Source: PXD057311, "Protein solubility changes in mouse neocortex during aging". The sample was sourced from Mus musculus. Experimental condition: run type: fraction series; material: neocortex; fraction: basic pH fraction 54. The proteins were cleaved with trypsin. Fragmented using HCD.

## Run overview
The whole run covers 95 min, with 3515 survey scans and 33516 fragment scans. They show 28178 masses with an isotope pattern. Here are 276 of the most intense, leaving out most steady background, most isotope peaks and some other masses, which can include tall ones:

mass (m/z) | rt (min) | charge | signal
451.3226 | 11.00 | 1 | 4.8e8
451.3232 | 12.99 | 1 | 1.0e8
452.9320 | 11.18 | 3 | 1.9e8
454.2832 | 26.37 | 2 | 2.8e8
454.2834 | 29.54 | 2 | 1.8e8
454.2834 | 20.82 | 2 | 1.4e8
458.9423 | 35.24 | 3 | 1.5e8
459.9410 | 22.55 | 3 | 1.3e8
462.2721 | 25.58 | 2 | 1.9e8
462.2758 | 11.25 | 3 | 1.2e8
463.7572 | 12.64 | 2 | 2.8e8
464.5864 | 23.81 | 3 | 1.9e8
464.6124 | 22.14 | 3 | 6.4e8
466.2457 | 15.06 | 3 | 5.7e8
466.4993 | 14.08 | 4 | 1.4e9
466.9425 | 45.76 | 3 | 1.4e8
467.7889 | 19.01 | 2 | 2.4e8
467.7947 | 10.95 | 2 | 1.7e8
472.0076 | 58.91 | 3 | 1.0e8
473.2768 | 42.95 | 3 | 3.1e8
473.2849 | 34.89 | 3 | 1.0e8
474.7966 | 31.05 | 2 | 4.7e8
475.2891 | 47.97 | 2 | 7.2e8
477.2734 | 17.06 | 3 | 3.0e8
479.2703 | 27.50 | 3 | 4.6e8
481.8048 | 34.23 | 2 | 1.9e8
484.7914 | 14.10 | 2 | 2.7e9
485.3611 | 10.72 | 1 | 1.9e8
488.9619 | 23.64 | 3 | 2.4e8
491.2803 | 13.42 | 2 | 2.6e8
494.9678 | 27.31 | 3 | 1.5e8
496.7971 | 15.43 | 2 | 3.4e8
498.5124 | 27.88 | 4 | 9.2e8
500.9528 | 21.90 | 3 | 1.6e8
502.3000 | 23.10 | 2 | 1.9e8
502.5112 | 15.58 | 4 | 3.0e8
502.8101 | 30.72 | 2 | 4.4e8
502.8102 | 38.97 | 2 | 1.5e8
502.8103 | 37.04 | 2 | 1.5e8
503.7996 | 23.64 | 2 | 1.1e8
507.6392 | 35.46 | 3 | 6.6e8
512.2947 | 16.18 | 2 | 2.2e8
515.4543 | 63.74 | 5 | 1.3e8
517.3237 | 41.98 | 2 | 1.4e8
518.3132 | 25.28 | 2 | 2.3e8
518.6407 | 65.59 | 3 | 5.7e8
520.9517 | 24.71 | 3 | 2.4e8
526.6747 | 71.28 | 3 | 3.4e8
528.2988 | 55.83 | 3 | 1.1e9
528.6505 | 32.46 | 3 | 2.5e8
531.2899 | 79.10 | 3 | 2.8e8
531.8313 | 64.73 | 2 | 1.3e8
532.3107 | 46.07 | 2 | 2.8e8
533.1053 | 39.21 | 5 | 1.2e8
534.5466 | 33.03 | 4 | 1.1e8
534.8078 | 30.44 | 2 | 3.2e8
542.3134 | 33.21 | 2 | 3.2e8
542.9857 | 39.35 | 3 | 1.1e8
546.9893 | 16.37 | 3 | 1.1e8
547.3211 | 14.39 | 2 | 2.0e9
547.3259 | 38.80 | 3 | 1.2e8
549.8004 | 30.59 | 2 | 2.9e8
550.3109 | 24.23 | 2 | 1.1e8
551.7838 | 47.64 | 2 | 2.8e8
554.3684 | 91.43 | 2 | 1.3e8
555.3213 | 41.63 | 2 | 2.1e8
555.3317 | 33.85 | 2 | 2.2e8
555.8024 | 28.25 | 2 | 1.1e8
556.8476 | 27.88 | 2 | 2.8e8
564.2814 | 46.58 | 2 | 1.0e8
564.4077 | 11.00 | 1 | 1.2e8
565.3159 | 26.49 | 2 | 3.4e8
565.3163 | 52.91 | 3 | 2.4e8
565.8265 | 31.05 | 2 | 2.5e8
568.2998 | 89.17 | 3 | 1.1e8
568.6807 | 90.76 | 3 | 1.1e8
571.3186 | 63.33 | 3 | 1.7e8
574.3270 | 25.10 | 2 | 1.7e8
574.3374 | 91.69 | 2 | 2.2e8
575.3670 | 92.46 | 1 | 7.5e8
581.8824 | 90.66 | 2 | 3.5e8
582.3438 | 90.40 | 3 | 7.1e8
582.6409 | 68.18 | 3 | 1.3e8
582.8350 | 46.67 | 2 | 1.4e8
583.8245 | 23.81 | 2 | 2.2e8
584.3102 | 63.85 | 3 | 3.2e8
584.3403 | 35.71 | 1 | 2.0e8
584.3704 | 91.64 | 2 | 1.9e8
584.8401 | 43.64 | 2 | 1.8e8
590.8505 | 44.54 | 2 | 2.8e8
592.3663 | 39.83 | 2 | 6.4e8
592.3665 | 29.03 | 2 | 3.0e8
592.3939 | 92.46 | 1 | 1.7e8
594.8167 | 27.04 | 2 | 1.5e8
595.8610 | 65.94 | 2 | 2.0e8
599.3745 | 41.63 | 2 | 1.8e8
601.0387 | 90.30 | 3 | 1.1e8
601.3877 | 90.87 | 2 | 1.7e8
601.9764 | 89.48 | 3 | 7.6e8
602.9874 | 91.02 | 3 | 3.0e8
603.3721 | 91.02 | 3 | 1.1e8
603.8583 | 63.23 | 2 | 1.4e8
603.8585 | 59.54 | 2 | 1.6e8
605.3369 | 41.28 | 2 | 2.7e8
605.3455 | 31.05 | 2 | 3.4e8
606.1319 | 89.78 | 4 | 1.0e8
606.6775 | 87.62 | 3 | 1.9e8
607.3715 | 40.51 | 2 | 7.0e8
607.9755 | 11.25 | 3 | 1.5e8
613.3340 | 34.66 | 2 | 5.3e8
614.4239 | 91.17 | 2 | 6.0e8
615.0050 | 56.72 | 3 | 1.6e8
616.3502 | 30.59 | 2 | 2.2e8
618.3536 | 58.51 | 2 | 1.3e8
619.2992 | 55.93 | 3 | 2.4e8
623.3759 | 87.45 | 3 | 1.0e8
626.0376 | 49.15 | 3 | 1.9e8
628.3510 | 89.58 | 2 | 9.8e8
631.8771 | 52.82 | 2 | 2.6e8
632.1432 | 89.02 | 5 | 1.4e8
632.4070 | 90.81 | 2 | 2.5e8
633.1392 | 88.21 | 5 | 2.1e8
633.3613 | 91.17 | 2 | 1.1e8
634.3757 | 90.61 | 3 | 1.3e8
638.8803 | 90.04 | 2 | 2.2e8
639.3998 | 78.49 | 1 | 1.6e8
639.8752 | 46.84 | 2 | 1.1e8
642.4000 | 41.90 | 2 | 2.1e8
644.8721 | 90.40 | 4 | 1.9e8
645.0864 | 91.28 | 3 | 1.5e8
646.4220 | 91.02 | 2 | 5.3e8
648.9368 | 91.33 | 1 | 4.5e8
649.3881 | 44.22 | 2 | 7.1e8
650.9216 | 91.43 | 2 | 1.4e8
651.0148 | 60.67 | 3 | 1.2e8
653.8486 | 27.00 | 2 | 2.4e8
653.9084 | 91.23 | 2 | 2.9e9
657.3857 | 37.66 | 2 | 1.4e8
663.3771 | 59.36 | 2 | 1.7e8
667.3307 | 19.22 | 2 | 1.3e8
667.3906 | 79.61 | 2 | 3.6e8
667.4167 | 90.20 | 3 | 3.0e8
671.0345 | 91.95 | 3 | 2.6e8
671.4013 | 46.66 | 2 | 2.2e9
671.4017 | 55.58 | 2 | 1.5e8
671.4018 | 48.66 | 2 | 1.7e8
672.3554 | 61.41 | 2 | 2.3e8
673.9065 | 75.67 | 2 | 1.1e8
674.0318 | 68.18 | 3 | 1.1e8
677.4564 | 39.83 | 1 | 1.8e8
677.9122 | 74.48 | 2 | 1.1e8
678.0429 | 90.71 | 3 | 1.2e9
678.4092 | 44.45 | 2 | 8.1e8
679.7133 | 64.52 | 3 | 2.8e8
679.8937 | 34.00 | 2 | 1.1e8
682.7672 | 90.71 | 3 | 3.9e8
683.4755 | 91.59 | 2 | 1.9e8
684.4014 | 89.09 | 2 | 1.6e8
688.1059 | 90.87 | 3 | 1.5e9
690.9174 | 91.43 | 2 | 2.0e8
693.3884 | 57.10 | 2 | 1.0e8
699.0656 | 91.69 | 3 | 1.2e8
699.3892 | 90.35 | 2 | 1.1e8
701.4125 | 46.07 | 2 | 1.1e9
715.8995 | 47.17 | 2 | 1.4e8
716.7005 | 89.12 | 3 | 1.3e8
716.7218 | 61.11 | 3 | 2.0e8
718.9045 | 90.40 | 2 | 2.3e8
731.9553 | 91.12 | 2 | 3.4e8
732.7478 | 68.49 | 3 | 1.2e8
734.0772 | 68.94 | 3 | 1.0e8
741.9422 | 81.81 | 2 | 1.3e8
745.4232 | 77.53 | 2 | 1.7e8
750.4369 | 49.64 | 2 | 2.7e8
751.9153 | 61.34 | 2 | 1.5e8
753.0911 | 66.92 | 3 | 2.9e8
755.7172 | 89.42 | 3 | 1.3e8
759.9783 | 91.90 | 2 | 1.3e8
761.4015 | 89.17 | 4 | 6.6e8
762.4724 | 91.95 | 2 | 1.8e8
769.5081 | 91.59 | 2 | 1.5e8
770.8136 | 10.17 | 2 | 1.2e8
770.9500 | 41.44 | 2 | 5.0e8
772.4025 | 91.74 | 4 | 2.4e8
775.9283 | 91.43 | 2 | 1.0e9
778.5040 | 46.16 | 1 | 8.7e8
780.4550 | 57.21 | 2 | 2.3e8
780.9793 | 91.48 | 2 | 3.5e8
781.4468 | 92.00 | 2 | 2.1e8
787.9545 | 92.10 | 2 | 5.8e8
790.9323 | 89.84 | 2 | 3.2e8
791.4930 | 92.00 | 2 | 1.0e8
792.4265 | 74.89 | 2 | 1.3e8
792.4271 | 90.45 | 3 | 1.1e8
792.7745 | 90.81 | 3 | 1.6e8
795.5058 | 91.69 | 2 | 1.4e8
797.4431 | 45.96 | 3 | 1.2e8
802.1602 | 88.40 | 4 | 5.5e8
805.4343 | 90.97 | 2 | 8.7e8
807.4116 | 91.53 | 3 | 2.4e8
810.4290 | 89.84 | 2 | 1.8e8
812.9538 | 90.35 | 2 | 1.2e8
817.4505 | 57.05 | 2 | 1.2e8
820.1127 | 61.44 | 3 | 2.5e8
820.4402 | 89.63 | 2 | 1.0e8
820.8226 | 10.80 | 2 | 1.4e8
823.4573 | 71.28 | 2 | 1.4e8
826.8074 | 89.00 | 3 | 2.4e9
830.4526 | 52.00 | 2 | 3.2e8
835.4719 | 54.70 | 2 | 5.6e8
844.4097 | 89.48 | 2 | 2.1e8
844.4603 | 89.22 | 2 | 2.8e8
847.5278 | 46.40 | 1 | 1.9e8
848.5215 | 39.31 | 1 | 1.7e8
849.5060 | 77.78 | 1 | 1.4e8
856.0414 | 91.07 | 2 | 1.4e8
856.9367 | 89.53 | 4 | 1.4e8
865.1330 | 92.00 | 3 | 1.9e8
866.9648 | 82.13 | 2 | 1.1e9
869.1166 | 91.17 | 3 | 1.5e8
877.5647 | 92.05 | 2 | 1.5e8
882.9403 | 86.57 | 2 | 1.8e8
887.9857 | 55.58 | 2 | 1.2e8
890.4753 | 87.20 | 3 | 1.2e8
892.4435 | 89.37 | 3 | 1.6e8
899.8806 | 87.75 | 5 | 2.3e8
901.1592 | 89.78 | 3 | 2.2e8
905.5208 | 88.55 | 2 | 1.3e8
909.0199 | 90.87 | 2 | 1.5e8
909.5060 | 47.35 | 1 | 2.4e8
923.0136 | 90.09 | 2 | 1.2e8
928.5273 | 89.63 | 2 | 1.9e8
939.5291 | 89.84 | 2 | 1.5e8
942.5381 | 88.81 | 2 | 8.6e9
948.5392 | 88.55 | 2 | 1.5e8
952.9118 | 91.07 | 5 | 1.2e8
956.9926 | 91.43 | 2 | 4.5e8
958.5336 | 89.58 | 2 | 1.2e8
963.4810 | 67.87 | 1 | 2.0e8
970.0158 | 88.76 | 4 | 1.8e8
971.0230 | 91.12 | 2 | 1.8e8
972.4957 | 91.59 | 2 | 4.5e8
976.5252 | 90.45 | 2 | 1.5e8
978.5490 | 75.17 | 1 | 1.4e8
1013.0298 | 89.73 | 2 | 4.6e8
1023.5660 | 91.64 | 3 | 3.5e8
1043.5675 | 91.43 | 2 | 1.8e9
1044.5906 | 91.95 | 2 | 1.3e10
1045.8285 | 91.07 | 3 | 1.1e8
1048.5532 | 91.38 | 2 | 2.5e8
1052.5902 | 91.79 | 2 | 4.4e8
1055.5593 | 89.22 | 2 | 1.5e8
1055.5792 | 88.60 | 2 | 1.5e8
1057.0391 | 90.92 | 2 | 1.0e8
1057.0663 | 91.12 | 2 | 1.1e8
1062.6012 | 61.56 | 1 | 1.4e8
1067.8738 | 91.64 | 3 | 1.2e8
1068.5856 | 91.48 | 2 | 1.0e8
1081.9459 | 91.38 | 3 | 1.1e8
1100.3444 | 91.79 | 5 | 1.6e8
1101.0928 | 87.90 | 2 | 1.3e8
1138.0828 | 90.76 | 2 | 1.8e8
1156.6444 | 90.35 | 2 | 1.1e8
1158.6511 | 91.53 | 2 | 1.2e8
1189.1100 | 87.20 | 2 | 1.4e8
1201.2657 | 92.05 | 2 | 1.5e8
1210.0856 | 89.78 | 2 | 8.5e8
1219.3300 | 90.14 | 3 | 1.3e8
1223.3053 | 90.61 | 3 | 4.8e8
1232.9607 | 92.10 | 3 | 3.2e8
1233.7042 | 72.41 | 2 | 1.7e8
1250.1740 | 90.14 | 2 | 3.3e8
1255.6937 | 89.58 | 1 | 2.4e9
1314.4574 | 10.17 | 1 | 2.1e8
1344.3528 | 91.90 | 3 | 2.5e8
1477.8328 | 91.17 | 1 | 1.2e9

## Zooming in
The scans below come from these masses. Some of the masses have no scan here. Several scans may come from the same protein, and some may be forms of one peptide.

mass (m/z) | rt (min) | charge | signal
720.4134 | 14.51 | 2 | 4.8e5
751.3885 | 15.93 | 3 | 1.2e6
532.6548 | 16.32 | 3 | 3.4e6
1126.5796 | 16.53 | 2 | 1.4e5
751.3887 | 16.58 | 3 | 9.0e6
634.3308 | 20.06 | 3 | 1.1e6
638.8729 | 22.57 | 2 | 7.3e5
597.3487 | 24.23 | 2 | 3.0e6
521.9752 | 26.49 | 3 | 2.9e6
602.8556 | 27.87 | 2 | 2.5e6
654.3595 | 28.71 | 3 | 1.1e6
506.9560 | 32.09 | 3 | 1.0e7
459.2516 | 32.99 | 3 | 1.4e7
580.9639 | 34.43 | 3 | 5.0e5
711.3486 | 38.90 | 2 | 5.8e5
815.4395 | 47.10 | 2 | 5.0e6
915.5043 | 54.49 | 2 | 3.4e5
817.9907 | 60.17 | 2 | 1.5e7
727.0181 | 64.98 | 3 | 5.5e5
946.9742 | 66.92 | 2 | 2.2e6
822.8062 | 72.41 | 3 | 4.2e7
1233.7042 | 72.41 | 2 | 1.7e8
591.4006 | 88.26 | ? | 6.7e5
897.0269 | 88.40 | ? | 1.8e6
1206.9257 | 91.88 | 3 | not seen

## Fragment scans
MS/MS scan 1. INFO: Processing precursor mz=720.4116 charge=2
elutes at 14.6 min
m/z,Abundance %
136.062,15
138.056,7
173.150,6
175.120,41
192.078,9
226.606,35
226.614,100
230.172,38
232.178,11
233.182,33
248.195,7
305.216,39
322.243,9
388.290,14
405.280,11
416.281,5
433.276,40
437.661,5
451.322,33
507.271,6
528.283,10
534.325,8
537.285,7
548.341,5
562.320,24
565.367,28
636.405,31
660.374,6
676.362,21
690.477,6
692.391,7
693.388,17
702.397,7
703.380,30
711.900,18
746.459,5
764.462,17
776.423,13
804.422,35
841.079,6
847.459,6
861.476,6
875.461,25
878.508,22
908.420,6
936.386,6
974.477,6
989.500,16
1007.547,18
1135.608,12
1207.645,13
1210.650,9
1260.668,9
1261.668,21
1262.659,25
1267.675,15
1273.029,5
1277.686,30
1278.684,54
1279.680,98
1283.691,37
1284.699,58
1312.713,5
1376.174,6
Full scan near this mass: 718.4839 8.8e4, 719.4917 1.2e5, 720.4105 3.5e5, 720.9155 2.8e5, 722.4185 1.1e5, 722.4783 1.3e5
Best hit: [+304.2071]-QENQANK[+304.2071]
Posterior probability: 99%
Source protein: DnaJ homolog subfamily C member 30, mitochondrial (Dnajc30, P59041)
Fragment ions: 305.216 (intact tag), 405.280 (a1), 433.276 (b1), 451.322 (y1), 534.325 (a2), 548.341 (y2-17), 562.320 (b2), 565.367 (y2), 636.405 (y3), 676.362 (b3), 711.900 (precursor-17^2+), 764.462 (y4), 776.423 (a4), 804.422 (b4), 847.459 (a5), 861.476 (y5-17), 875.461 (b5), 878.508 (y5), 989.500 (b6), 1007.547 (y6)

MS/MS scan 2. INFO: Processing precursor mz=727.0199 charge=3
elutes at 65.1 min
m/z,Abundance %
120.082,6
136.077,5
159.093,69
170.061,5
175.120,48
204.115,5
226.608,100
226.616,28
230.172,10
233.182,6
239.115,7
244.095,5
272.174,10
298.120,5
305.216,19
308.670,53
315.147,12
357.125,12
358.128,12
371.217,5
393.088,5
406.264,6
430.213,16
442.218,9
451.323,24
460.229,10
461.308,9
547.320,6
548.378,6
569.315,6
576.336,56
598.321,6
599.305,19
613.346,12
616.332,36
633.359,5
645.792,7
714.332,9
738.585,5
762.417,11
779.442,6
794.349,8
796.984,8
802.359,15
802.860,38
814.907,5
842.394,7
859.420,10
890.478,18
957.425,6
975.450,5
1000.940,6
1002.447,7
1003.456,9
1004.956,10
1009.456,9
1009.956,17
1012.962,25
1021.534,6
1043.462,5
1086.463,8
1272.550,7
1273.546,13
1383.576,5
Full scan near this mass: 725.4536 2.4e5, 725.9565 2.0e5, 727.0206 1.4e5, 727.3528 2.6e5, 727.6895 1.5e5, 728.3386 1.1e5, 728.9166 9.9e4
Best hit: [+304.2071]-GVDWQWEDQDGGNGRR
Posterior probability: 90%
Source protein: E3 ubiquitin-protein ligase MIB1 (Mib1, Q80SY4)
Fragment ions: 159.093 (imm. W), 175.120 (y1), 244.095 (internal DQ), 305.216 (intact tag), 308.670 (y6^2+), 315.147 (internal WQ), 371.217 (y3-17), 430.213 (y8^2+), 461.308 (b2), 576.336 (b3), 599.305 (y6-17), 616.332 (y6), 714.332 (y7-17), 762.417 (b4), 802.359 (y13^2+), 842.394 (y8-17), 859.420 (y8), 890.478 (b5), 957.425 (y9-17), 1086.463 (y10-17), 1272.550 (y11-17)

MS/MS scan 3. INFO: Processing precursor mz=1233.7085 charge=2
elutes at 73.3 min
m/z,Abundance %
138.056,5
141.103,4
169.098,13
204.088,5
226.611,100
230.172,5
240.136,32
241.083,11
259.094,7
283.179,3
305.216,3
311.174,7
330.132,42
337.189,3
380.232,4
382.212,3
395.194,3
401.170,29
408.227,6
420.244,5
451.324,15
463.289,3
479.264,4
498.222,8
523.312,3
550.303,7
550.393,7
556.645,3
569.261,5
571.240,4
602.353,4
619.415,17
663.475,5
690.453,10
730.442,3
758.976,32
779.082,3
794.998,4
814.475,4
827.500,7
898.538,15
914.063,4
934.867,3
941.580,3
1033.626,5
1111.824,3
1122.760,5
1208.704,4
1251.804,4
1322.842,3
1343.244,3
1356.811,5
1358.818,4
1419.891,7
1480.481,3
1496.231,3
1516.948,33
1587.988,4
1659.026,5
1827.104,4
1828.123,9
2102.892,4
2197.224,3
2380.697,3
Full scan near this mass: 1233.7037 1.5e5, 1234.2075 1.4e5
Best hit: [+42.0106]-SEAAPAAPAAAPPAEK[+304.2071]APAK[+304.2071]
Posterior probability: 99%
Source protein: Histone H1.2 (H1-2, P15864)
Fragment ions: 240.136 (internal AAP), 241.083 (b2-18), 259.094 (b2), 305.216 (intact tag), 311.174 (internal AAPA), 330.132 (b3), 337.189 (internal PAAP), 395.194 (internal PPAE), 401.170 (b4), 408.227 (internal PAAPA), 451.324 (y1), 479.264 (internal PAAPAA), 498.222 (b5), 569.261 (b6), 619.415 (y3), 690.453 (y4), 827.500 (internal PPAEK[+304.2071]), 898.538 (internal PPAEK[+304.2071]A), 914.063 (y13^2+), 1033.626 (y16^2+), 1122.760 (y5), 1251.804 (y6), 1322.842 (y7), 1419.891 (y8), 1516.948 (y9), 1587.988 (y10), 1659.026 (y11), 1827.104 (y13)

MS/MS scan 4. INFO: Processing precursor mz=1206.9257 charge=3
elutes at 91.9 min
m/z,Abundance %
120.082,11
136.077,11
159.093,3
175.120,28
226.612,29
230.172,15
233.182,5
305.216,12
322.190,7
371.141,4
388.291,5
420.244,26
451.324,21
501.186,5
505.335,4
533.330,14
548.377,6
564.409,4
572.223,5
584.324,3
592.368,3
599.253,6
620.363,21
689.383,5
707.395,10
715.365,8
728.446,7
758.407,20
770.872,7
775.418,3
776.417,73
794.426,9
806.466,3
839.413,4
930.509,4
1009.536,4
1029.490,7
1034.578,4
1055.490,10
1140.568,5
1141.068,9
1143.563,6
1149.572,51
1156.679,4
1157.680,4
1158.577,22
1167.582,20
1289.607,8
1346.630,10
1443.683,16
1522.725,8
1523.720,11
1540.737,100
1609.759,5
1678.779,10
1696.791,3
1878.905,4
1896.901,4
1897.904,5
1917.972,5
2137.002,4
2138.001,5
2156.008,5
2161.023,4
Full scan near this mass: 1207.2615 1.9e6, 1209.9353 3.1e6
Best hit: [+304.2071]-TSSGSDTDIYSFHSATEQEDLLSDIQQAIR
Posterior probability: 60%
Source protein: Formin-2 (Fmn2, Q9JL04), if the peptide is right
Fragment ions: 120.082 (imm. F), 136.077 (imm. Y), 175.120 (y1), 305.216 (intact tag), 728.446 (y6), 839.413 (b6), 930.509 (y8), 1055.490 (b8), 1156.679 (y10), 1157.680 (y10 isotope)

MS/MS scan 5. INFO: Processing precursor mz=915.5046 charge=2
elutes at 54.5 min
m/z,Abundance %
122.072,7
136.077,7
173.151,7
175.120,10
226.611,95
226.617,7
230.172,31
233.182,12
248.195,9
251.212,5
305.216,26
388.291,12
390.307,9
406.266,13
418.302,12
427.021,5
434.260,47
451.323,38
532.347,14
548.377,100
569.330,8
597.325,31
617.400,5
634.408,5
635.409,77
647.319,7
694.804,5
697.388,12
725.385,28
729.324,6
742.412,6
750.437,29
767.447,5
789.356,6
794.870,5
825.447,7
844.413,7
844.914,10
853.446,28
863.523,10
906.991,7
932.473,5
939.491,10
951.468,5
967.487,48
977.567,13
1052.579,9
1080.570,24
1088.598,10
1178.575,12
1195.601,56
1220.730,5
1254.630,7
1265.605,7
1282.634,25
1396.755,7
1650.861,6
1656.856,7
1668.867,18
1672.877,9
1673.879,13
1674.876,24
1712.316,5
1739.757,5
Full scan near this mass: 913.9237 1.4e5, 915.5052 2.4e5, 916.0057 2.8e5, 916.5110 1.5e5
Best hit: [+304.2071]-EYQQNIDSPK[+304.2071]
Posterior probability: 99%
Source protein: Semaphorin-6D (Sema6d, Q76KF0)
Fragment ions: 136.077 (imm. Y), 305.216 (intact tag), 406.266 (a1), 434.260 (b1), 451.323 (y1), 548.377 (y2), 569.330 (a2), 597.325 (b2), 617.400 (y3-18), 635.409 (y3), 697.388 (a3), 725.385 (b3), 750.437 (y4), 825.447 (a4), 853.446 (b4), 863.523 (y5), 906.991 (precursor-17^2+), 939.491 (a5), 967.487 (b5), 977.567 (y6), 1052.579 (a6), 1080.570 (b6), 1088.598 (y7-17), 1178.575 (b7-17), 1195.601 (b7), 1254.630 (a8), 1265.605 (b8-17), 1282.634 (b8), 1396.755 (y9)

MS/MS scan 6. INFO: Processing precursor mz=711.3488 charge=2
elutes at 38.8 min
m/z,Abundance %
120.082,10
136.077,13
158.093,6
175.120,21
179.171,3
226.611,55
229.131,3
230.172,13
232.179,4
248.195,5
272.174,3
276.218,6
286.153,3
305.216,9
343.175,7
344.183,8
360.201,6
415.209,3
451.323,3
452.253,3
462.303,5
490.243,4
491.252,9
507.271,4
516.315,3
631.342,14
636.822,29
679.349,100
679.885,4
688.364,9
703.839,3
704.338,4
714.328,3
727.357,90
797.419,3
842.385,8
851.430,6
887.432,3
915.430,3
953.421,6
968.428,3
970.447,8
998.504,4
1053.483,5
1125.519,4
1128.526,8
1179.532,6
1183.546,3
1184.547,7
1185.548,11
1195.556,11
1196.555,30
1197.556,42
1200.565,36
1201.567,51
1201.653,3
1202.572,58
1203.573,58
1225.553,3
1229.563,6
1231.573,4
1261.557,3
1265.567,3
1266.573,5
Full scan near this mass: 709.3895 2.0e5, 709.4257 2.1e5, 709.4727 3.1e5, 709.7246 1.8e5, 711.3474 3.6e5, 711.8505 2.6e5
Best hit: [+304.2071]-M[+15.9949]QDGYFGGAR
Posterior probability: 99%
Source protein: Phosphorylase b kinase regulatory subunit alpha, skeletal muscle isoform (Phka1, P18826)
Fragment ions: 120.082 (imm. F), 136.077 (imm. Y), 158.093 (y1-17), 175.120 (y1), 229.131 (y2-17), 286.153 (y3-17), 305.216 (intact tag), 343.175 (y4-17), 360.201 (y4), 452.253 (b1), 490.243 (y5-17), 507.271 (y5), 516.315 (b2-64), 631.342 (b3-64), 679.349 (precursor-64^2+), 688.364 (b4-64), 727.357 (y7), 842.385 (y8), 851.430 (b5-64), 887.432 (a5), 915.430 (b5), 953.421 (y9-17), 970.447 (y9), 998.504 (b6-64), 1229.563 (b9-18)

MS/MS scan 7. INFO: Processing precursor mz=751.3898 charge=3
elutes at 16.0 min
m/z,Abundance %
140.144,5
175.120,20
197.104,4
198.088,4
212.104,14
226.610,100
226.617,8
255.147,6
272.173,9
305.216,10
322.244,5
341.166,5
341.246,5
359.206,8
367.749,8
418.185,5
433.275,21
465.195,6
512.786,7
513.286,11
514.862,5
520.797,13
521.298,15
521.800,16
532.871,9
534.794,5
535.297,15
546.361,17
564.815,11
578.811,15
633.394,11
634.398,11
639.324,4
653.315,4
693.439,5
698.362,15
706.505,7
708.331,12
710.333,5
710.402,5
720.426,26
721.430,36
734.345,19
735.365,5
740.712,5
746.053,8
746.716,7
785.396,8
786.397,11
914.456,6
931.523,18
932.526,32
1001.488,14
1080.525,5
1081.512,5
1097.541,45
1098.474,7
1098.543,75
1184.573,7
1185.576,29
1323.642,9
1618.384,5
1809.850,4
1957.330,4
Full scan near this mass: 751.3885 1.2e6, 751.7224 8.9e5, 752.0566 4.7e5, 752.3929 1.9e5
Best hit: [+304.2071]-QLSSPNHSPSQSPNQSPR
Posterior probability: 99%
Source protein: Formin-2 (Fmn2, Q9JL04)
Fragment ions: 175.120 (y1), 255.147 (y2-17), 272.173 (y2), 305.216 (intact tag), 359.206 (y3), 433.275 (b1), 534.794 (b7^2+), 546.361 (b2), 633.394 (b3), 698.362 (y6), 720.426 (b4), 785.396 (y7), 931.523 (b6), 1097.541 (y10), 1184.573 (y11)

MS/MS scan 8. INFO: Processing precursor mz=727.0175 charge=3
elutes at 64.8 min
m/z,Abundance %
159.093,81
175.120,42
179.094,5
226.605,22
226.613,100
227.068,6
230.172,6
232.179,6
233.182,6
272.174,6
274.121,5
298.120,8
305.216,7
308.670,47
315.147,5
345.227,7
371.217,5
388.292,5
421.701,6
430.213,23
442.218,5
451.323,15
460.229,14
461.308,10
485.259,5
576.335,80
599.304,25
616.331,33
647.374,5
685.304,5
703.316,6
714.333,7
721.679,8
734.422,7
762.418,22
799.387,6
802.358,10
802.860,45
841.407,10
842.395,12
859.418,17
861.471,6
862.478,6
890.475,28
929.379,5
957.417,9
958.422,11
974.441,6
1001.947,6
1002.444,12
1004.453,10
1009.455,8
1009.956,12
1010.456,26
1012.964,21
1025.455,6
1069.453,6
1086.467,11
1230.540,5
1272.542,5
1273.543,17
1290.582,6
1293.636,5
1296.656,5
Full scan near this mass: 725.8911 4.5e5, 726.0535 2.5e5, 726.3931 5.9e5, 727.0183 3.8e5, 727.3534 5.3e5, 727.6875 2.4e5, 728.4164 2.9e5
Same precursor as scan 2 and at about the same time. Recurring here: that scan's b4, b5, y1, y6, y6^2+, y8, y8^2+ and y13^2+.
Best hit: [+304.2071]-GVDWQWEDQDGGNGRR
Posterior probability: 99%
Source protein: E3 ubiquitin-protein ligase MIB1 (Mib1, Q80SY4)
Fragment ions: 159.093 (imm. W), 175.120 (y1), 305.216 (intact tag), 308.670 (y6^2+), 315.147 (internal WQ), 371.217 (y3-17), 421.701 (y8-17^2+), 430.213 (y8^2+), 461.308 (b2), 485.259 (y4-17), 576.335 (b3), 599.304 (y6-17), 616.331 (y6), 714.333 (y7-17), 734.422 (a4), 762.418 (b4), 802.358 (y13^2+), 841.407 (y8-18), 842.395 (y8-17), 859.418 (y8), 862.478 (a5), 890.475 (b5), 957.417 (y9-17), 974.441 (y9), 1086.467 (y10-17), 1272.542 (y11-17)

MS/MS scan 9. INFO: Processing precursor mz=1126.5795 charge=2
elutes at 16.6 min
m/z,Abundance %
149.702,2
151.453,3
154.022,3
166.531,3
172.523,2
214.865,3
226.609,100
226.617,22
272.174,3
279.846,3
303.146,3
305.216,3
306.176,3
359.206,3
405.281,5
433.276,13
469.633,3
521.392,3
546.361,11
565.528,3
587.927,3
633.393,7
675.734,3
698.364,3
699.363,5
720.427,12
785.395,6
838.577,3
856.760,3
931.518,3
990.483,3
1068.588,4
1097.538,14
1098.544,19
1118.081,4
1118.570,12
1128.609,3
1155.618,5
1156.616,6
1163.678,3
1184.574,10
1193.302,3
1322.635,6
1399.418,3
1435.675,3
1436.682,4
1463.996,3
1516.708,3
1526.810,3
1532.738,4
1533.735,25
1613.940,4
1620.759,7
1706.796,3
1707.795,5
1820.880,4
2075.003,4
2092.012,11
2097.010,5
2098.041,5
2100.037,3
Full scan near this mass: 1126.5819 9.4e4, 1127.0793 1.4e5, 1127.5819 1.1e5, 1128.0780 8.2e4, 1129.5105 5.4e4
The same neutral mass as scan 7, in a different charge state. Recurring here: scan 7's b4, b6, y2, y3, y6, y7, y10 and y11.
Best hit: [+304.2071]-QLSSPNHSPSQSPNQSPR
Posterior probability: 99%
Source protein: Formin-2 (Fmn2, Q9JL04)
Fragment ions: 272.174 (y2), 305.216 (intact tag), 359.206 (y3), 405.281 (a1), 433.276 (b1), 546.361 (b2), 633.393 (b3), 698.364 (y6), 720.427 (b4), 785.395 (y7), 931.518 (b6), 1068.588 (b7), 1097.538 (y10), 1098.544 (y10 isotope), 1155.618 (b8), 1156.616 (b8 isotope), 1184.574 (y11), 1435.675 (y13), 1436.682 (y13 isotope), 1532.738 (y14), 1706.796 (y16), 1707.795 (y16 isotope)

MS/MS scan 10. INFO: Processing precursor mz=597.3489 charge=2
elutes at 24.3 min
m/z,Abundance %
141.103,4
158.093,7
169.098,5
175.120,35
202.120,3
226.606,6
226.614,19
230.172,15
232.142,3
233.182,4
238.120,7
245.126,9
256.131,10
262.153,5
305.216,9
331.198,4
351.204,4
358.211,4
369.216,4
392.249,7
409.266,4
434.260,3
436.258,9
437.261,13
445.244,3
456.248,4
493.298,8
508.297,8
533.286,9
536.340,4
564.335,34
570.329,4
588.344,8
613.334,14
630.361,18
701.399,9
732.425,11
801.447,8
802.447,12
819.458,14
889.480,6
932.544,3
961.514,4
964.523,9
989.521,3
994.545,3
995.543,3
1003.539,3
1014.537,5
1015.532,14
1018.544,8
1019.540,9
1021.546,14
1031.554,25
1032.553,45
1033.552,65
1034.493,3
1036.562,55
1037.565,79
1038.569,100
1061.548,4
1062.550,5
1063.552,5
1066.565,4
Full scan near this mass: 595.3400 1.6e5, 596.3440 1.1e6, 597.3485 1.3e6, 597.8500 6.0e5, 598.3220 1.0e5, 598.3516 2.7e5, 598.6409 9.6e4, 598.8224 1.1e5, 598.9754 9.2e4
Best hit: [+304.2071]-STAPASLSR
Posterior probability: 99%
Source protein: Nuclear pore complex protein Nup214 (Nup214, Q80U93)
Fragment ions: 158.093 (y1-17), 175.120 (y1), 238.120 (internal PAS-18), 245.126 (y2-17), 256.131 (internal PAS), 262.153 (y2), 305.216 (intact tag), 351.204 (y7^2+), 358.211 (y3-17), 369.216 (internal PASL), 392.249 (b1), 445.244 (y4-17), 456.248 (internal PASLS), 493.298 (b2), 536.340 (a3), 564.335 (b3), 588.344 (precursor-18^2+), 613.334 (y6-17), 630.361 (y6), 701.399 (y7), 732.425 (b5), 801.447 (b6-18), 802.447 (y8), 819.458 (b6), 932.544 (b7)

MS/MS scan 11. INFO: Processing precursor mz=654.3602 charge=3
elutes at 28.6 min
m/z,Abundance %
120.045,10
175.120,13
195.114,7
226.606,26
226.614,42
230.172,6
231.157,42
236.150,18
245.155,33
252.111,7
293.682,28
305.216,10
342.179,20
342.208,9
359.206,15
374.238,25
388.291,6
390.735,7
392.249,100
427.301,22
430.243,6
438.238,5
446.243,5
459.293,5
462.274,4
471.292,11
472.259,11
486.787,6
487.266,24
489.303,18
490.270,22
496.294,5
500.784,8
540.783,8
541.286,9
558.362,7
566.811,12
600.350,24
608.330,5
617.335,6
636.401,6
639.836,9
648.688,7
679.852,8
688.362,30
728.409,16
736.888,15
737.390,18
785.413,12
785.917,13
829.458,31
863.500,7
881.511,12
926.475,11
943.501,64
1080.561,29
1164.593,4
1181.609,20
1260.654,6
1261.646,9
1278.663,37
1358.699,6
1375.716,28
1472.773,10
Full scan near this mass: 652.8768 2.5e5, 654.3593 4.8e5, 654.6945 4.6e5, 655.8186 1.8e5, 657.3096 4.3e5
Best hit: [+304.2071]-SPPPPTHNTQLGAPSR
Posterior probability: 99%
Source protein: Myocyte-specific enhancer factor 2D (Mef2d, Q63943)
Fragment ions: 175.120 (y1), 195.114 (internal PP), 252.111 (internal HN), 305.216 (intact tag), 342.179 (y3-17), 359.206 (y3), 392.249 (b1), 430.243 (y4), 471.292 (b2-18), 472.259 (y9^2+), 487.266 (y5), 489.303 (b2), 490.270 (internal PPPPT), 500.784 (b7-18^2+), 540.783 (y10^2+), 541.286 (y10^2+ isotope), 558.362 (a3), 566.811 (b8^2+), 600.350 (y6), 608.330 (b9-18^2+), 617.335 (b9^2+), 639.836 (y12^2+), 648.688 (precursor-17^3+), 679.852 (y13-17^2+), 688.362 (y13^2+), 728.409 (y7), 736.888 (y14^2+), 737.390 (y14^2+ isotope), 785.413 (y15^2+), 785.917 (y15^2+ isotope), 829.458 (y8), 863.500 (b6-18), 881.511 (b6), 926.475 (y9-17), 943.501 (y9), 1080.561 (y10), 1164.593 (y11-17), 1181.609 (y11), 1260.654 (y12-18), 1261.646 (y12-17), 1278.663 (y12), 1358.699 (y13-17), 1375.716 (y13), 1472.773 (y14)

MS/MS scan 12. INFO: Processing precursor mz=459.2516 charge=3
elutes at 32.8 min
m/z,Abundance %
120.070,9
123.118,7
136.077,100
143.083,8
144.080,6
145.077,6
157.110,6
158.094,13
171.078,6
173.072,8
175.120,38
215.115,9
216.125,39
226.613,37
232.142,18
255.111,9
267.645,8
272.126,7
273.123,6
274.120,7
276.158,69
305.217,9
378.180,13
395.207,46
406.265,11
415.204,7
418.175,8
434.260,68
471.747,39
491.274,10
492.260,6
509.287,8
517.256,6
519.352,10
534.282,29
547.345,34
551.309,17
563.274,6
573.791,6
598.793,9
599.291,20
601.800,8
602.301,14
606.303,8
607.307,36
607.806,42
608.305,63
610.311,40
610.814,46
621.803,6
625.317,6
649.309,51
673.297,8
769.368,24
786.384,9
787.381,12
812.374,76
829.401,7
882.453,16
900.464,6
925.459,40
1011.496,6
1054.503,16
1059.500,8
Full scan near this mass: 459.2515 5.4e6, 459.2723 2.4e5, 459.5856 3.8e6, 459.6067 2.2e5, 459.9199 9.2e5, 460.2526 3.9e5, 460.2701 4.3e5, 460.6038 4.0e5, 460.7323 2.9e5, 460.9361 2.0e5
Best hit: [+304.2071]-EIYDRYGR
Posterior probability: 99%
Source protein: DnaJ homolog subfamily B member 2 (Dnajb2, Q9QYI5)
Fragment ions: 136.077 (imm. Y), 157.110 (y1-18), 158.094 (y1-17), 175.120 (y1), 215.115 (y2-17), 232.142 (y2), 267.645 (y4-17^2+), 276.158 (y4^2+), 305.217 (intact tag), 378.180 (y3-17), 395.207 (y3), 406.265 (a1), 415.204 (y6^2+), 434.260 (b1), 471.747 (y7^2+), 491.274 (b5^2+), 519.352 (a2), 534.282 (y4-17), 547.345 (b2), 551.309 (y4), 649.309 (y5-17), 812.374 (y6-17), 829.401 (y6), 925.459 (y7-17)

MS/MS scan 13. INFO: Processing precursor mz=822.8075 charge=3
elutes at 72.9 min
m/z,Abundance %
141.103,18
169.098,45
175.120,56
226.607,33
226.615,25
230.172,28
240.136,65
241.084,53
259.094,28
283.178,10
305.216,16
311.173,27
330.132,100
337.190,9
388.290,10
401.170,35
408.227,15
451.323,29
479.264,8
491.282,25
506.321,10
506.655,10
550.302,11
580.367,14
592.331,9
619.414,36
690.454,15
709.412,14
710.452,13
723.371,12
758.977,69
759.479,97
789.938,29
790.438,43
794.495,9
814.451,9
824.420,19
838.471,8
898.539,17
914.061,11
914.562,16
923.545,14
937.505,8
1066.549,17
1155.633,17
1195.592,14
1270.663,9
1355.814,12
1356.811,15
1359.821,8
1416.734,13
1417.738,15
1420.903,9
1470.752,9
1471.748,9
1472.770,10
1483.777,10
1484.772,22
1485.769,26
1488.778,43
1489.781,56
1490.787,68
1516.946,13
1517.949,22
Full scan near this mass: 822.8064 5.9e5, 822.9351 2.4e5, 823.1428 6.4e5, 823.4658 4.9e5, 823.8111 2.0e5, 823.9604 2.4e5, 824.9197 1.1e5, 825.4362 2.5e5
Same neutral mass as scan 3, in a different charge state and at about the same time. Shared peaks include scan 3's b2, b3, b4, y1, y3, y4, y9 and y13^2+.
Best hit: [+42.0106]-SEAAPAAPAAAPPAEK[+304.2071]APAK[+304.2071]
Posterior probability: 99%
Source protein: Histone H1.2 (H1-2, P15864)
Fragment ions: 240.136 (internal AAP), 241.084 (b2-18), 259.094 (b2), 305.216 (intact tag), 311.173 (internal AAPA), 330.132 (b3), 337.190 (internal PAAP), 401.170 (b4), 408.227 (internal PAAPA), 451.323 (y1), 479.264 (internal PAAPAA), 619.414 (y3), 690.454 (y4), 710.452 (y8^2+), 758.977 (y9^2+), 759.479 (y9^2+ isotope), 794.495 (y10^2+), 898.539 (internal PPAEK[+304.2071]A), 914.061 (y13^2+), 914.562 (y13^2+ isotope), 1516.946 (y9), 1517.949 (y9 isotope)
Probable co-eluting peptide: [+304.2071]-ADTMTLEEK[+304.2071], charge 2, m/z 823.46; its peaks: 491.282 (b2), 580.367 (y2), 592.331 (b3), 709.412 (y3), 723.371 (b4), 824.420 (b5), 923.545 (y5), 937.505 (b6), 1066.549 (b7), 1155.633 (y7), 1195.592 (b8), 1270.663 (y8)

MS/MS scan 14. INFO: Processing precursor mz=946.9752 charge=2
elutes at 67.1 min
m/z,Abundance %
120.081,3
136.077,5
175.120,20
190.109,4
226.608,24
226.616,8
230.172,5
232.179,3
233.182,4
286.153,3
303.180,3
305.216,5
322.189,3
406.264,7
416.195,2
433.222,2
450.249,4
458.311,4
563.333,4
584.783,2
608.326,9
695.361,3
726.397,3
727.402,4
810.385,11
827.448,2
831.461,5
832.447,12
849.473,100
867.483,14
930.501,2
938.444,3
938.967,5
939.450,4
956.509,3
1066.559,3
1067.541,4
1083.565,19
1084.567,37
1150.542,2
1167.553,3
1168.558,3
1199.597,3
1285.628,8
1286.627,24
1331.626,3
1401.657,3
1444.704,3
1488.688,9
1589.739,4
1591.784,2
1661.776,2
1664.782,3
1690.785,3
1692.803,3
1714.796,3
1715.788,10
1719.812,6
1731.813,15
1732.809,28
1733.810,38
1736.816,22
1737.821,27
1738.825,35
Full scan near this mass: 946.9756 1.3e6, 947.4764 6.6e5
Best hit: [+304.2071]-TSDSDQQTYLFQR
Posterior probability: 99%
Source protein: Optineurin (Optn, Q8K3K8)
Fragment ions: 120.081 (imm. F), 136.077 (imm. Y), 175.120 (y1), 286.153 (y2-17), 303.180 (y2), 305.216 (intact tag), 406.264 (b1), 433.222 (y3-17), 450.249 (y3), 563.333 (y4), 608.326 (b3), 695.361 (b4), 726.397 (y5), 810.385 (b5), 827.448 (y6), 938.444 (b6), 1083.565 (y8), 1167.553 (b8), 1168.558 (b8 isotope), 1285.628 (y10)

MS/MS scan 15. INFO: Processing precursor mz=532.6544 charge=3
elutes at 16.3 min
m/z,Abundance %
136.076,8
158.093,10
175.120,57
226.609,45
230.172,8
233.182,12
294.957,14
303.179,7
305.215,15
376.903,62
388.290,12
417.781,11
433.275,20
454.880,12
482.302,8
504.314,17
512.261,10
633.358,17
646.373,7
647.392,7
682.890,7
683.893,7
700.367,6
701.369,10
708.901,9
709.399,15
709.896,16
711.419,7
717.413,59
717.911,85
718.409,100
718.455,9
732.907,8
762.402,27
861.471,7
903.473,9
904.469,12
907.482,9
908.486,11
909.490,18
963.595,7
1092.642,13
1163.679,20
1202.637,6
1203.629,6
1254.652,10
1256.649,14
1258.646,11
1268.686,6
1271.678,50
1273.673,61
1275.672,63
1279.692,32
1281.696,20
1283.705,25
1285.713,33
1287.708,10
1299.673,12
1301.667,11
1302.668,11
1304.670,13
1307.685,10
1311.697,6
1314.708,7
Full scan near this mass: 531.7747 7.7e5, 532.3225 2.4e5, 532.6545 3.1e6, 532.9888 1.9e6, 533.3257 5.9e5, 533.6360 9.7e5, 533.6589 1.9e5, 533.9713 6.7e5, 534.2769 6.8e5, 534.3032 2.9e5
Best hit: [+304.2071]-QAEEVK[+304.2071]QR
Posterior probability: 99%
Source protein: EF-hand domain-containing protein D2 (Efhd2, Q9D8Y0)
Fragment ions: 158.093 (y1-17), 175.120 (y1), 303.179 (y2), 305.215 (intact tag), 417.781 (y4^2+), 433.275 (b1), 482.302 (y5^2+), 504.314 (b2), 633.358 (b3), 647.392 (b6^2+), 711.419 (b7^2+), 718.455 (y3-17), 762.402 (b4), 861.471 (b5), 963.595 (y5), 1092.642 (y6), 1163.679 (y7)

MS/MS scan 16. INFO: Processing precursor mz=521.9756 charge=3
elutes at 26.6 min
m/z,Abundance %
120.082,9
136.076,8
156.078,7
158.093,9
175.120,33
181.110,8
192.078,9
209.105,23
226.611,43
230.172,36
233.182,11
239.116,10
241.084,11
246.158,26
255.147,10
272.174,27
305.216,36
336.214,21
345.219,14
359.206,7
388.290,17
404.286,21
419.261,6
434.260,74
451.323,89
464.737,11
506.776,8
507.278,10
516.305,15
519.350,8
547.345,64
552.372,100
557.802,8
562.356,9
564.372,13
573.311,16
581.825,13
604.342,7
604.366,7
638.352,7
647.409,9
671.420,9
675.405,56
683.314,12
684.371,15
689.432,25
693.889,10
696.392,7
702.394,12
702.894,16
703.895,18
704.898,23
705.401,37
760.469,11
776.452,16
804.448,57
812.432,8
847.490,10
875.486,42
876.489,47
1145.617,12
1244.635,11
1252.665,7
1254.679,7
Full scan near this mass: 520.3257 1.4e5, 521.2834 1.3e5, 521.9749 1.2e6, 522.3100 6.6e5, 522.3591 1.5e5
Best hit: [+304.2071]-ELQEAHTK[+304.2071]
Posterior probability: 99%
Source protein: Optineurin (Optn, Q8K3K8)
Fragment ions: 181.110 (internal AH-28), 209.105 (internal AH), 239.116 (internal HT), 305.216 (intact tag), 336.214 (y3-18^2+), 345.219 (y3^2+), 434.260 (b1), 451.323 (y1), 506.776 (b6^2+), 519.350 (a2), 547.345 (b2), 552.372 (y2), 647.409 (a3), 671.420 (y3-18), 675.405 (b3), 689.432 (y3), 760.469 (y4), 776.452 (a4), 804.448 (b4), 847.490 (a5), 875.486 (b5), 876.489 (b5 isotope)

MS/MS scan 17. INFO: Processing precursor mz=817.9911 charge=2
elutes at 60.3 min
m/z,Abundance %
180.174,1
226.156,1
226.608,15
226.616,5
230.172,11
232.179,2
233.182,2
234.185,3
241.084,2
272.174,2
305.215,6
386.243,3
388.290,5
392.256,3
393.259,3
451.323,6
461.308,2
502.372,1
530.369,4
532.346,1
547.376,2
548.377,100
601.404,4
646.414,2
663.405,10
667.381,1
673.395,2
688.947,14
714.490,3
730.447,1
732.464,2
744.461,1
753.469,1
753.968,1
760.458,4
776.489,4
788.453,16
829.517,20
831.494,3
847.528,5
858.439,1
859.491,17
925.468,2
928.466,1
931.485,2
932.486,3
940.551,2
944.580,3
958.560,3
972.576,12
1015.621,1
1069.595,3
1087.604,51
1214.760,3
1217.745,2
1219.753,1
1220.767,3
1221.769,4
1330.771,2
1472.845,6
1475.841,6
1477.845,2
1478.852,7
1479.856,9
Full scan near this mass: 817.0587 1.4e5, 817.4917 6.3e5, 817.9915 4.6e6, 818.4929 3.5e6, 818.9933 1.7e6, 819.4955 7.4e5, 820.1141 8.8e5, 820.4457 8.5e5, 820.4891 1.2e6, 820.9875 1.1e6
Best hit: [+42.0106]-SEPK[+304.2071]AIDPK[+304.2071]
Posterior probability: 99%
Source protein: Protein phosphatase 3 catalytic subunit alpha (Ppp3ca, P63328)
Fragment ions: 241.084 (b2-18), 305.215 (intact tag), 451.323 (y1), 530.369 (y2-18), 548.377 (y2), 601.404 (internal PK[+304.2071]A), 663.405 (y3), 688.947 (y7^2+), 714.490 (internal PK[+304.2071]AI), 730.447 (internal EPK[+304.2071]A), 732.464 (internal K[+304.2071]AID), 744.461 (y8-18^2+), 753.469 (y8^2+), 753.968 (y8^2+ isotope), 760.458 (a4), 776.489 (y4), 788.453 (b4), 829.517 (y5-18), 831.494 (a5), 847.528 (y5), 859.491 (b5), 944.580 (a6), 972.576 (b6), 1069.595 (b7-18), 1087.604 (b7)

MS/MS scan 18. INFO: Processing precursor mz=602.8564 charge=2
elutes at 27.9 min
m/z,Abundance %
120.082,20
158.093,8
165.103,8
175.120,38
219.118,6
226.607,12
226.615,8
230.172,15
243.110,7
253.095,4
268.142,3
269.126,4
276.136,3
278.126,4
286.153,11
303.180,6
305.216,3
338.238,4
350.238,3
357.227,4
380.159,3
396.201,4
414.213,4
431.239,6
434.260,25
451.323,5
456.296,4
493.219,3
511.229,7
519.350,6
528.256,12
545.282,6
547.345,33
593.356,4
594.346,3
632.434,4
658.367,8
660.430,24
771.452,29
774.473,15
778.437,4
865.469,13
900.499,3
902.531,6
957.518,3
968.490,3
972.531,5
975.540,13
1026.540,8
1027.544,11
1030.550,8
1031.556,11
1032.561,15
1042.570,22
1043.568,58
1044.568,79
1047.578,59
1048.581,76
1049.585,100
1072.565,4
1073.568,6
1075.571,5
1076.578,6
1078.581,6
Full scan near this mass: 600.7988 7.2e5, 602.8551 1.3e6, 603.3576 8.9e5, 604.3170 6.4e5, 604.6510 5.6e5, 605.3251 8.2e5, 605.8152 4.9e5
Best hit: [+304.2071]-EIINQQR
Posterior probability: 99%
Source protein: Nuclear pore complex protein Nup214 (Nup214, Q80U93)
Fragment ions: 158.093 (y1-17), 175.120 (y1), 286.153 (y2-17), 303.180 (y2), 305.216 (intact tag), 414.213 (y3-17), 431.239 (y3), 434.260 (b1), 519.350 (a2), 528.256 (y4-17), 545.282 (y4), 547.345 (b2), 594.346 (precursor-17^2+), 632.434 (a3), 658.367 (y5), 660.430 (b3), 771.452 (y6), 774.473 (b4), 902.531 (b5)

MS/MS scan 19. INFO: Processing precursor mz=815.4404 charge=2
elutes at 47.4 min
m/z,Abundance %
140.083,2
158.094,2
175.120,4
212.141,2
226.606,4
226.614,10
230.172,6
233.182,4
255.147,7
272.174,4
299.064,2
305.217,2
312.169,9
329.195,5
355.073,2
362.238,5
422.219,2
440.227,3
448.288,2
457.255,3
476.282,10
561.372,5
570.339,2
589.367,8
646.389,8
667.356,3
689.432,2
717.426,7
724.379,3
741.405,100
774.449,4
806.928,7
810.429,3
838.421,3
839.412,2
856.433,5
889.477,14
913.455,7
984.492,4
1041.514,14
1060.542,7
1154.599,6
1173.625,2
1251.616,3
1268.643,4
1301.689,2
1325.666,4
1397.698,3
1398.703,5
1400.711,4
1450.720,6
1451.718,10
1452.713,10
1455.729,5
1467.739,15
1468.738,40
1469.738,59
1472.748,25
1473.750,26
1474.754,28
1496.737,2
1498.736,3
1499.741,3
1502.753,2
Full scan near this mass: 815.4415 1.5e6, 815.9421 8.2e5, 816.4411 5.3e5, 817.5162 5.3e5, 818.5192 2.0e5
Best hit: [+304.2071]-GGGLGQGVQDGAGPR
Posterior probability: 50%
Other contenders: [+304.2071]-GGGLGQGVQGDAGPR (20%)
The order of two neighbouring residues is in doubt.
Fragment ions for the leading candidate: 158.094 (y1-17), 175.120 (y1), 255.147 (y2-17), 272.174 (y2), 305.217 (intact tag), 312.169 (y3-17), 329.195 (y3), 362.238 (b1), 440.227 (y5-17), 448.288 (a3), 457.255 (y5), 476.282 (b3), 561.372 (a4), 589.367 (b4), 646.389 (b5), 774.449 (b6), 806.928 (precursor-17^2+), 838.421 (y9-18), 839.412 (y9-17), 856.433 (y9), 984.492 (y10), 1041.514 (y11), 1154.599 (y12), 1173.625 (b10), 1251.616 (y14-17), 1268.643 (y14), 1301.689 (b12)

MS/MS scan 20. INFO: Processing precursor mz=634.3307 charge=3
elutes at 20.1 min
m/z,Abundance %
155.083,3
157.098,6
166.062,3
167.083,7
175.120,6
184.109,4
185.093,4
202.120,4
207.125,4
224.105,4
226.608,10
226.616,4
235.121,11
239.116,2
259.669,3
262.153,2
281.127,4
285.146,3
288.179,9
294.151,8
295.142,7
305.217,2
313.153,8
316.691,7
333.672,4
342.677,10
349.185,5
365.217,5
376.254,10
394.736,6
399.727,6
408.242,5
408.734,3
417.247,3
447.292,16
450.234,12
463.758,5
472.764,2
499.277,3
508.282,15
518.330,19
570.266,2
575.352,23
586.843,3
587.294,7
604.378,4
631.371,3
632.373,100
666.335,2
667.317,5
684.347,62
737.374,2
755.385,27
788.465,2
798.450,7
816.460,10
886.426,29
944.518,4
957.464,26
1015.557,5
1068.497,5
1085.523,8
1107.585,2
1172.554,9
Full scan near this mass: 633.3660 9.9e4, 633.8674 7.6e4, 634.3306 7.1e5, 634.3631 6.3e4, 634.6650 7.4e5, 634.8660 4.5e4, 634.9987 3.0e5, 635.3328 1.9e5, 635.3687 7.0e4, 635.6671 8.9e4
Best hit: [+304.2071]-AAAGGPSQAMAPHTSSR
Posterior probability: 99%
Source protein: Inositol hexakisphosphate and diphosphoinositol-pentakisphosphate kinase 2 (Ppip5k2, Q6ZQB6)
Fragment ions: 155.083 (internal GP), 157.098 (internal PS-28), 167.083 (internal PS-18), 175.120 (y1), 185.093 (internal PS), 207.125 (internal PH-28), 235.121 (internal PH), 239.116 (internal HT), 262.153 (y2), 285.146 (y5-18^2+), 294.151 (y5^2+), 295.142 (internal PSQ-18), 305.217 (intact tag), 313.153 (internal PSQ), 333.672 (y6-18^2+), 342.677 (y6^2+), 349.185 (y3), 376.254 (b1), 447.292 (b2), 450.234 (y4), 518.330 (b3), 570.266 (y5-17), 575.352 (b4), 587.294 (y5), 604.378 (a5), 632.373 (b5), 666.335 (y6-18), 667.317 (y6-17), 684.347 (y6), 737.374 (y7-18), 755.385 (y7), 788.465 (a7), 798.450 (b7-18), 816.460 (b7), 886.426 (y8), 944.518 (b8), 957.464 (y9), 1015.557 (b9), 1068.497 (y10-17), 1085.523 (y10), 1172.554 (y11)

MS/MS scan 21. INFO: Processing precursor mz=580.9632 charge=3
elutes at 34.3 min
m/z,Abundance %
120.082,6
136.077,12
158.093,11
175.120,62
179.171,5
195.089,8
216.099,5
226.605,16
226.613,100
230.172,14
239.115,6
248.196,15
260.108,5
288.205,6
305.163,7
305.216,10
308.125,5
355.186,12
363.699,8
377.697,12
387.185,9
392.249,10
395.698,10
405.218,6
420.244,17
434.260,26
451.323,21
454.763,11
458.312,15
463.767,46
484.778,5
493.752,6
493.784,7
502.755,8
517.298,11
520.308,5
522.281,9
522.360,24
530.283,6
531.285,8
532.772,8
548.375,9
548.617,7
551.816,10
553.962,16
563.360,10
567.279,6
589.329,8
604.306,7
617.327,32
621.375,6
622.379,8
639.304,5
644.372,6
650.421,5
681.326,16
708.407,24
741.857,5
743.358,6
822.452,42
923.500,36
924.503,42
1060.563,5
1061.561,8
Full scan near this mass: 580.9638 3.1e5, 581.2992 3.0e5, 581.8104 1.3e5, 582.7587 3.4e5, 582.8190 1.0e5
Best hit: [+304.2071]-DM[+15.9949]NHTNSYGIIR
Posterior probability: 99%
Source protein: Pre-mRNA-processing-splicing factor 8 (Prpf8, Q99PV0)
Fragment ions: 136.077 (imm. Y), 158.093 (y1-17), 175.120 (y1), 288.205 (y2), 305.216 (intact tag), 308.125 (internal SYG), 392.249 (a1), 420.244 (b1), 458.312 (y4), 567.279 (b2), 617.327 (b3-64), 621.375 (y5), 681.326 (b3), 708.407 (y6), 822.452 (y7), 923.500 (y8), 924.503 (y8 isotope), 1060.563 (y9)

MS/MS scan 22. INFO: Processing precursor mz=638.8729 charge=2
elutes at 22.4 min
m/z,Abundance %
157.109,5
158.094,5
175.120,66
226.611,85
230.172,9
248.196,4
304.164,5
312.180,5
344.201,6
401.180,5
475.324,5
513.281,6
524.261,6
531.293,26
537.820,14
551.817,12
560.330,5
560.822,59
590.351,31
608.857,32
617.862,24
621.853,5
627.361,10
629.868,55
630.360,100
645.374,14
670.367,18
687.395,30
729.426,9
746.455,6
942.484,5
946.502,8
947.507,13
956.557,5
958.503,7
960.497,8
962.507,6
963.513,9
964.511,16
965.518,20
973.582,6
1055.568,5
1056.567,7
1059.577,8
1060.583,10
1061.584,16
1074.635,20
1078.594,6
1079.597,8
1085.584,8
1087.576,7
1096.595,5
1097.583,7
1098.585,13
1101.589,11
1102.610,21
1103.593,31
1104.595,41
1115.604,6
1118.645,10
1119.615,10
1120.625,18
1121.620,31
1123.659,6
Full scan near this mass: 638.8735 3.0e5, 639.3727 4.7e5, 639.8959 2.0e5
Best hit: [+304.2071]-GLDRINER
Posterior probability: 99%
Source protein: Protein phosphatase 3 catalytic subunit alpha (Ppp3ca, P63328) (or a close relative)
Fragment ions: 157.109 (y1-18), 158.094 (y1-17), 175.120 (y1), 304.164 (y2), 344.201 (y5^2+), 401.180 (y3-17), 475.324 (b2), 513.281 (y4-18), 531.293 (y4), 551.817 (b7^2+), 590.351 (b3), 629.868 (precursor-18^2+), 630.360 (precursor-17^2+), 670.367 (y5-17), 687.395 (y5), 729.426 (b4-17), 746.455 (b4), 956.557 (b6-17), 973.582 (b6)

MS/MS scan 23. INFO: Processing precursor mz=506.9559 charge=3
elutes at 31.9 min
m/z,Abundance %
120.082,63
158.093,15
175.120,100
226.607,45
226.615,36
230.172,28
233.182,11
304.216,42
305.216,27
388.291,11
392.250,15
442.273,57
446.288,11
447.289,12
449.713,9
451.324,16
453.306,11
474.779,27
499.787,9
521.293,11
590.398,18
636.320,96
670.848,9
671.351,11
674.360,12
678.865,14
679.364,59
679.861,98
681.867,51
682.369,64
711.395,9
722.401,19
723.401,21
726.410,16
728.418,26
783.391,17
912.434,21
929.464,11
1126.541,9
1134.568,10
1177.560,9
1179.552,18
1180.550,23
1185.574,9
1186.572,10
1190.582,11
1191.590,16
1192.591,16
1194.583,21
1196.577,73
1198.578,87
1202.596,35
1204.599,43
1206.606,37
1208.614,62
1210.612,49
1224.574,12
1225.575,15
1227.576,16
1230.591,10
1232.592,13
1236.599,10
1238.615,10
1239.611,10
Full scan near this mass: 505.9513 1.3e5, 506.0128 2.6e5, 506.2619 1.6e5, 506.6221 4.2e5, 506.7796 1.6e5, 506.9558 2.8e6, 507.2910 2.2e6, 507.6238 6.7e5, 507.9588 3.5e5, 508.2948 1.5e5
Best hit: [+304.2071]-SEDFEK[+304.2071]R
Posterior probability: 99%
Source protein: Small conductance calcium-activated potassium channel protein 2 (Kcnn2, P58390)
Fragment ions: 120.082 (imm. F), 158.093 (y1-17), 175.120 (y1), 304.216 (y2^2+), 305.216 (intact tag), 392.250 (b1), 442.273 (y4^2+), 499.787 (y5^2+), 521.293 (b2), 590.398 (y2-17), 636.320 (b3), 783.391 (b4), 912.434 (b5)

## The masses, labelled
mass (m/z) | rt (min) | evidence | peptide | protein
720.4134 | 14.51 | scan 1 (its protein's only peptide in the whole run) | [+304.2071]-QENQANK[+304.2071] | Dnajc30 (rests on one peptide)
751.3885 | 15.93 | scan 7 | [+304.2071]-QLSSPNHSPSQSPNQSPR | Fmn2
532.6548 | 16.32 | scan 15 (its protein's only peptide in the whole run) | [+304.2071]-QAEEVK[+304.2071]QR | Efhd2 (rests on one peptide)
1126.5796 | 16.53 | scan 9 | [+304.2071]-QLSSPNHSPSQSPNQSPR | Fmn2
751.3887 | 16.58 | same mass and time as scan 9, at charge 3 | [+304.2071]-QLSSPNHSPSQSPNQSPR | Fmn2
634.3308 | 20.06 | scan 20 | [+304.2071]-AAAGGPSQAMAPHTSSR | Ppip5k2
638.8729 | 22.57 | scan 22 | [+304.2071]-GLDRINER | Ppp3ca (or a close relative)
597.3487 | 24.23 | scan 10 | [+304.2071]-STAPASLSR | Nup214
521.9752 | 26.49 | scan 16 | [+304.2071]-ELQEAHTK[+304.2071] | Optn
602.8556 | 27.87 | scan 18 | [+304.2071]-EIINQQR | Nup214
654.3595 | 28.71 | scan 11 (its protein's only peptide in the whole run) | [+304.2071]-SPPPPTHNTQLGAPSR | Mef2d (rests on one peptide)
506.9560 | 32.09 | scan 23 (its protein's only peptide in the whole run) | [+304.2071]-SEDFEK[+304.2071]R | Kcnn2 (rests on one peptide)
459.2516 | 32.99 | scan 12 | [+304.2071]-EIYDRYGR | Dnajb2
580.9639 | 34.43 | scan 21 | [+304.2071]-DM[+15.9949]NHTNSYGIIR | Prpf8
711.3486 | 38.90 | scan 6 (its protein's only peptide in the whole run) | [+304.2071]-M[+15.9949]QDGYFGGAR | Phka1 (rests on one peptide)
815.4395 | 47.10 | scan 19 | [+304.2071]-GGGLGQGVQDGAGPR (uncertain) | -
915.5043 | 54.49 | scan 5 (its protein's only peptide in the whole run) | [+304.2071]-EYQQNIDSPK[+304.2071] | Sema6d (rests on one peptide)
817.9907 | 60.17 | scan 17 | [+42.0106]-SEPK[+304.2071]AIDPK[+304.2071] | Ppp3ca
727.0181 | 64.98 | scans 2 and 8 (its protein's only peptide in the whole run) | [+304.2071]-GVDWQWEDQDGGNGRR | Mib1 (rests on one peptide)
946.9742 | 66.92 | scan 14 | [+304.2071]-TSDSDQQTYLFQR | Optn
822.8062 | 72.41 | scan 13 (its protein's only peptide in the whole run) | [+42.0106]-SEAAPAAPAAAPPAEK[+304.2071]APAK[+304.2071] | H1-2 (rests on one peptide)
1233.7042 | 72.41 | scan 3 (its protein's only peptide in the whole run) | [+42.0106]-SEAAPAAPAAAPPAEK[+304.2071]APAK[+304.2071] | H1-2 (rests on one peptide)
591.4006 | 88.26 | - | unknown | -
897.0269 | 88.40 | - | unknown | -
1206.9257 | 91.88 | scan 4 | [+304.2071]-TSSGSDTDIYSFHSATEQEDLLSDIQQAIR (uncertain) | Fmn2, if the peptide is right

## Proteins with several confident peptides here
- Scans 10 and 18: 2 peptides of Nuclear pore complex protein Nup214 (Nup214, Q80U93). These scans cover residues 860-866 and 951-959 of its 2085 residues.
- Scans 14 and 16: 2 peptides of Optineurin (Optn, Q8K3K8). These scans cover residues 315-322 and 529-541 of its 584 residues.
- Scans 17 and 22: 2 peptides of Protein phosphatase 3 catalytic subunit alpha (Ppp3ca, P63328). These scans cover residues 2-10 and 475-482 of its 521 residues. 1 of the peptides could also come from a close relative.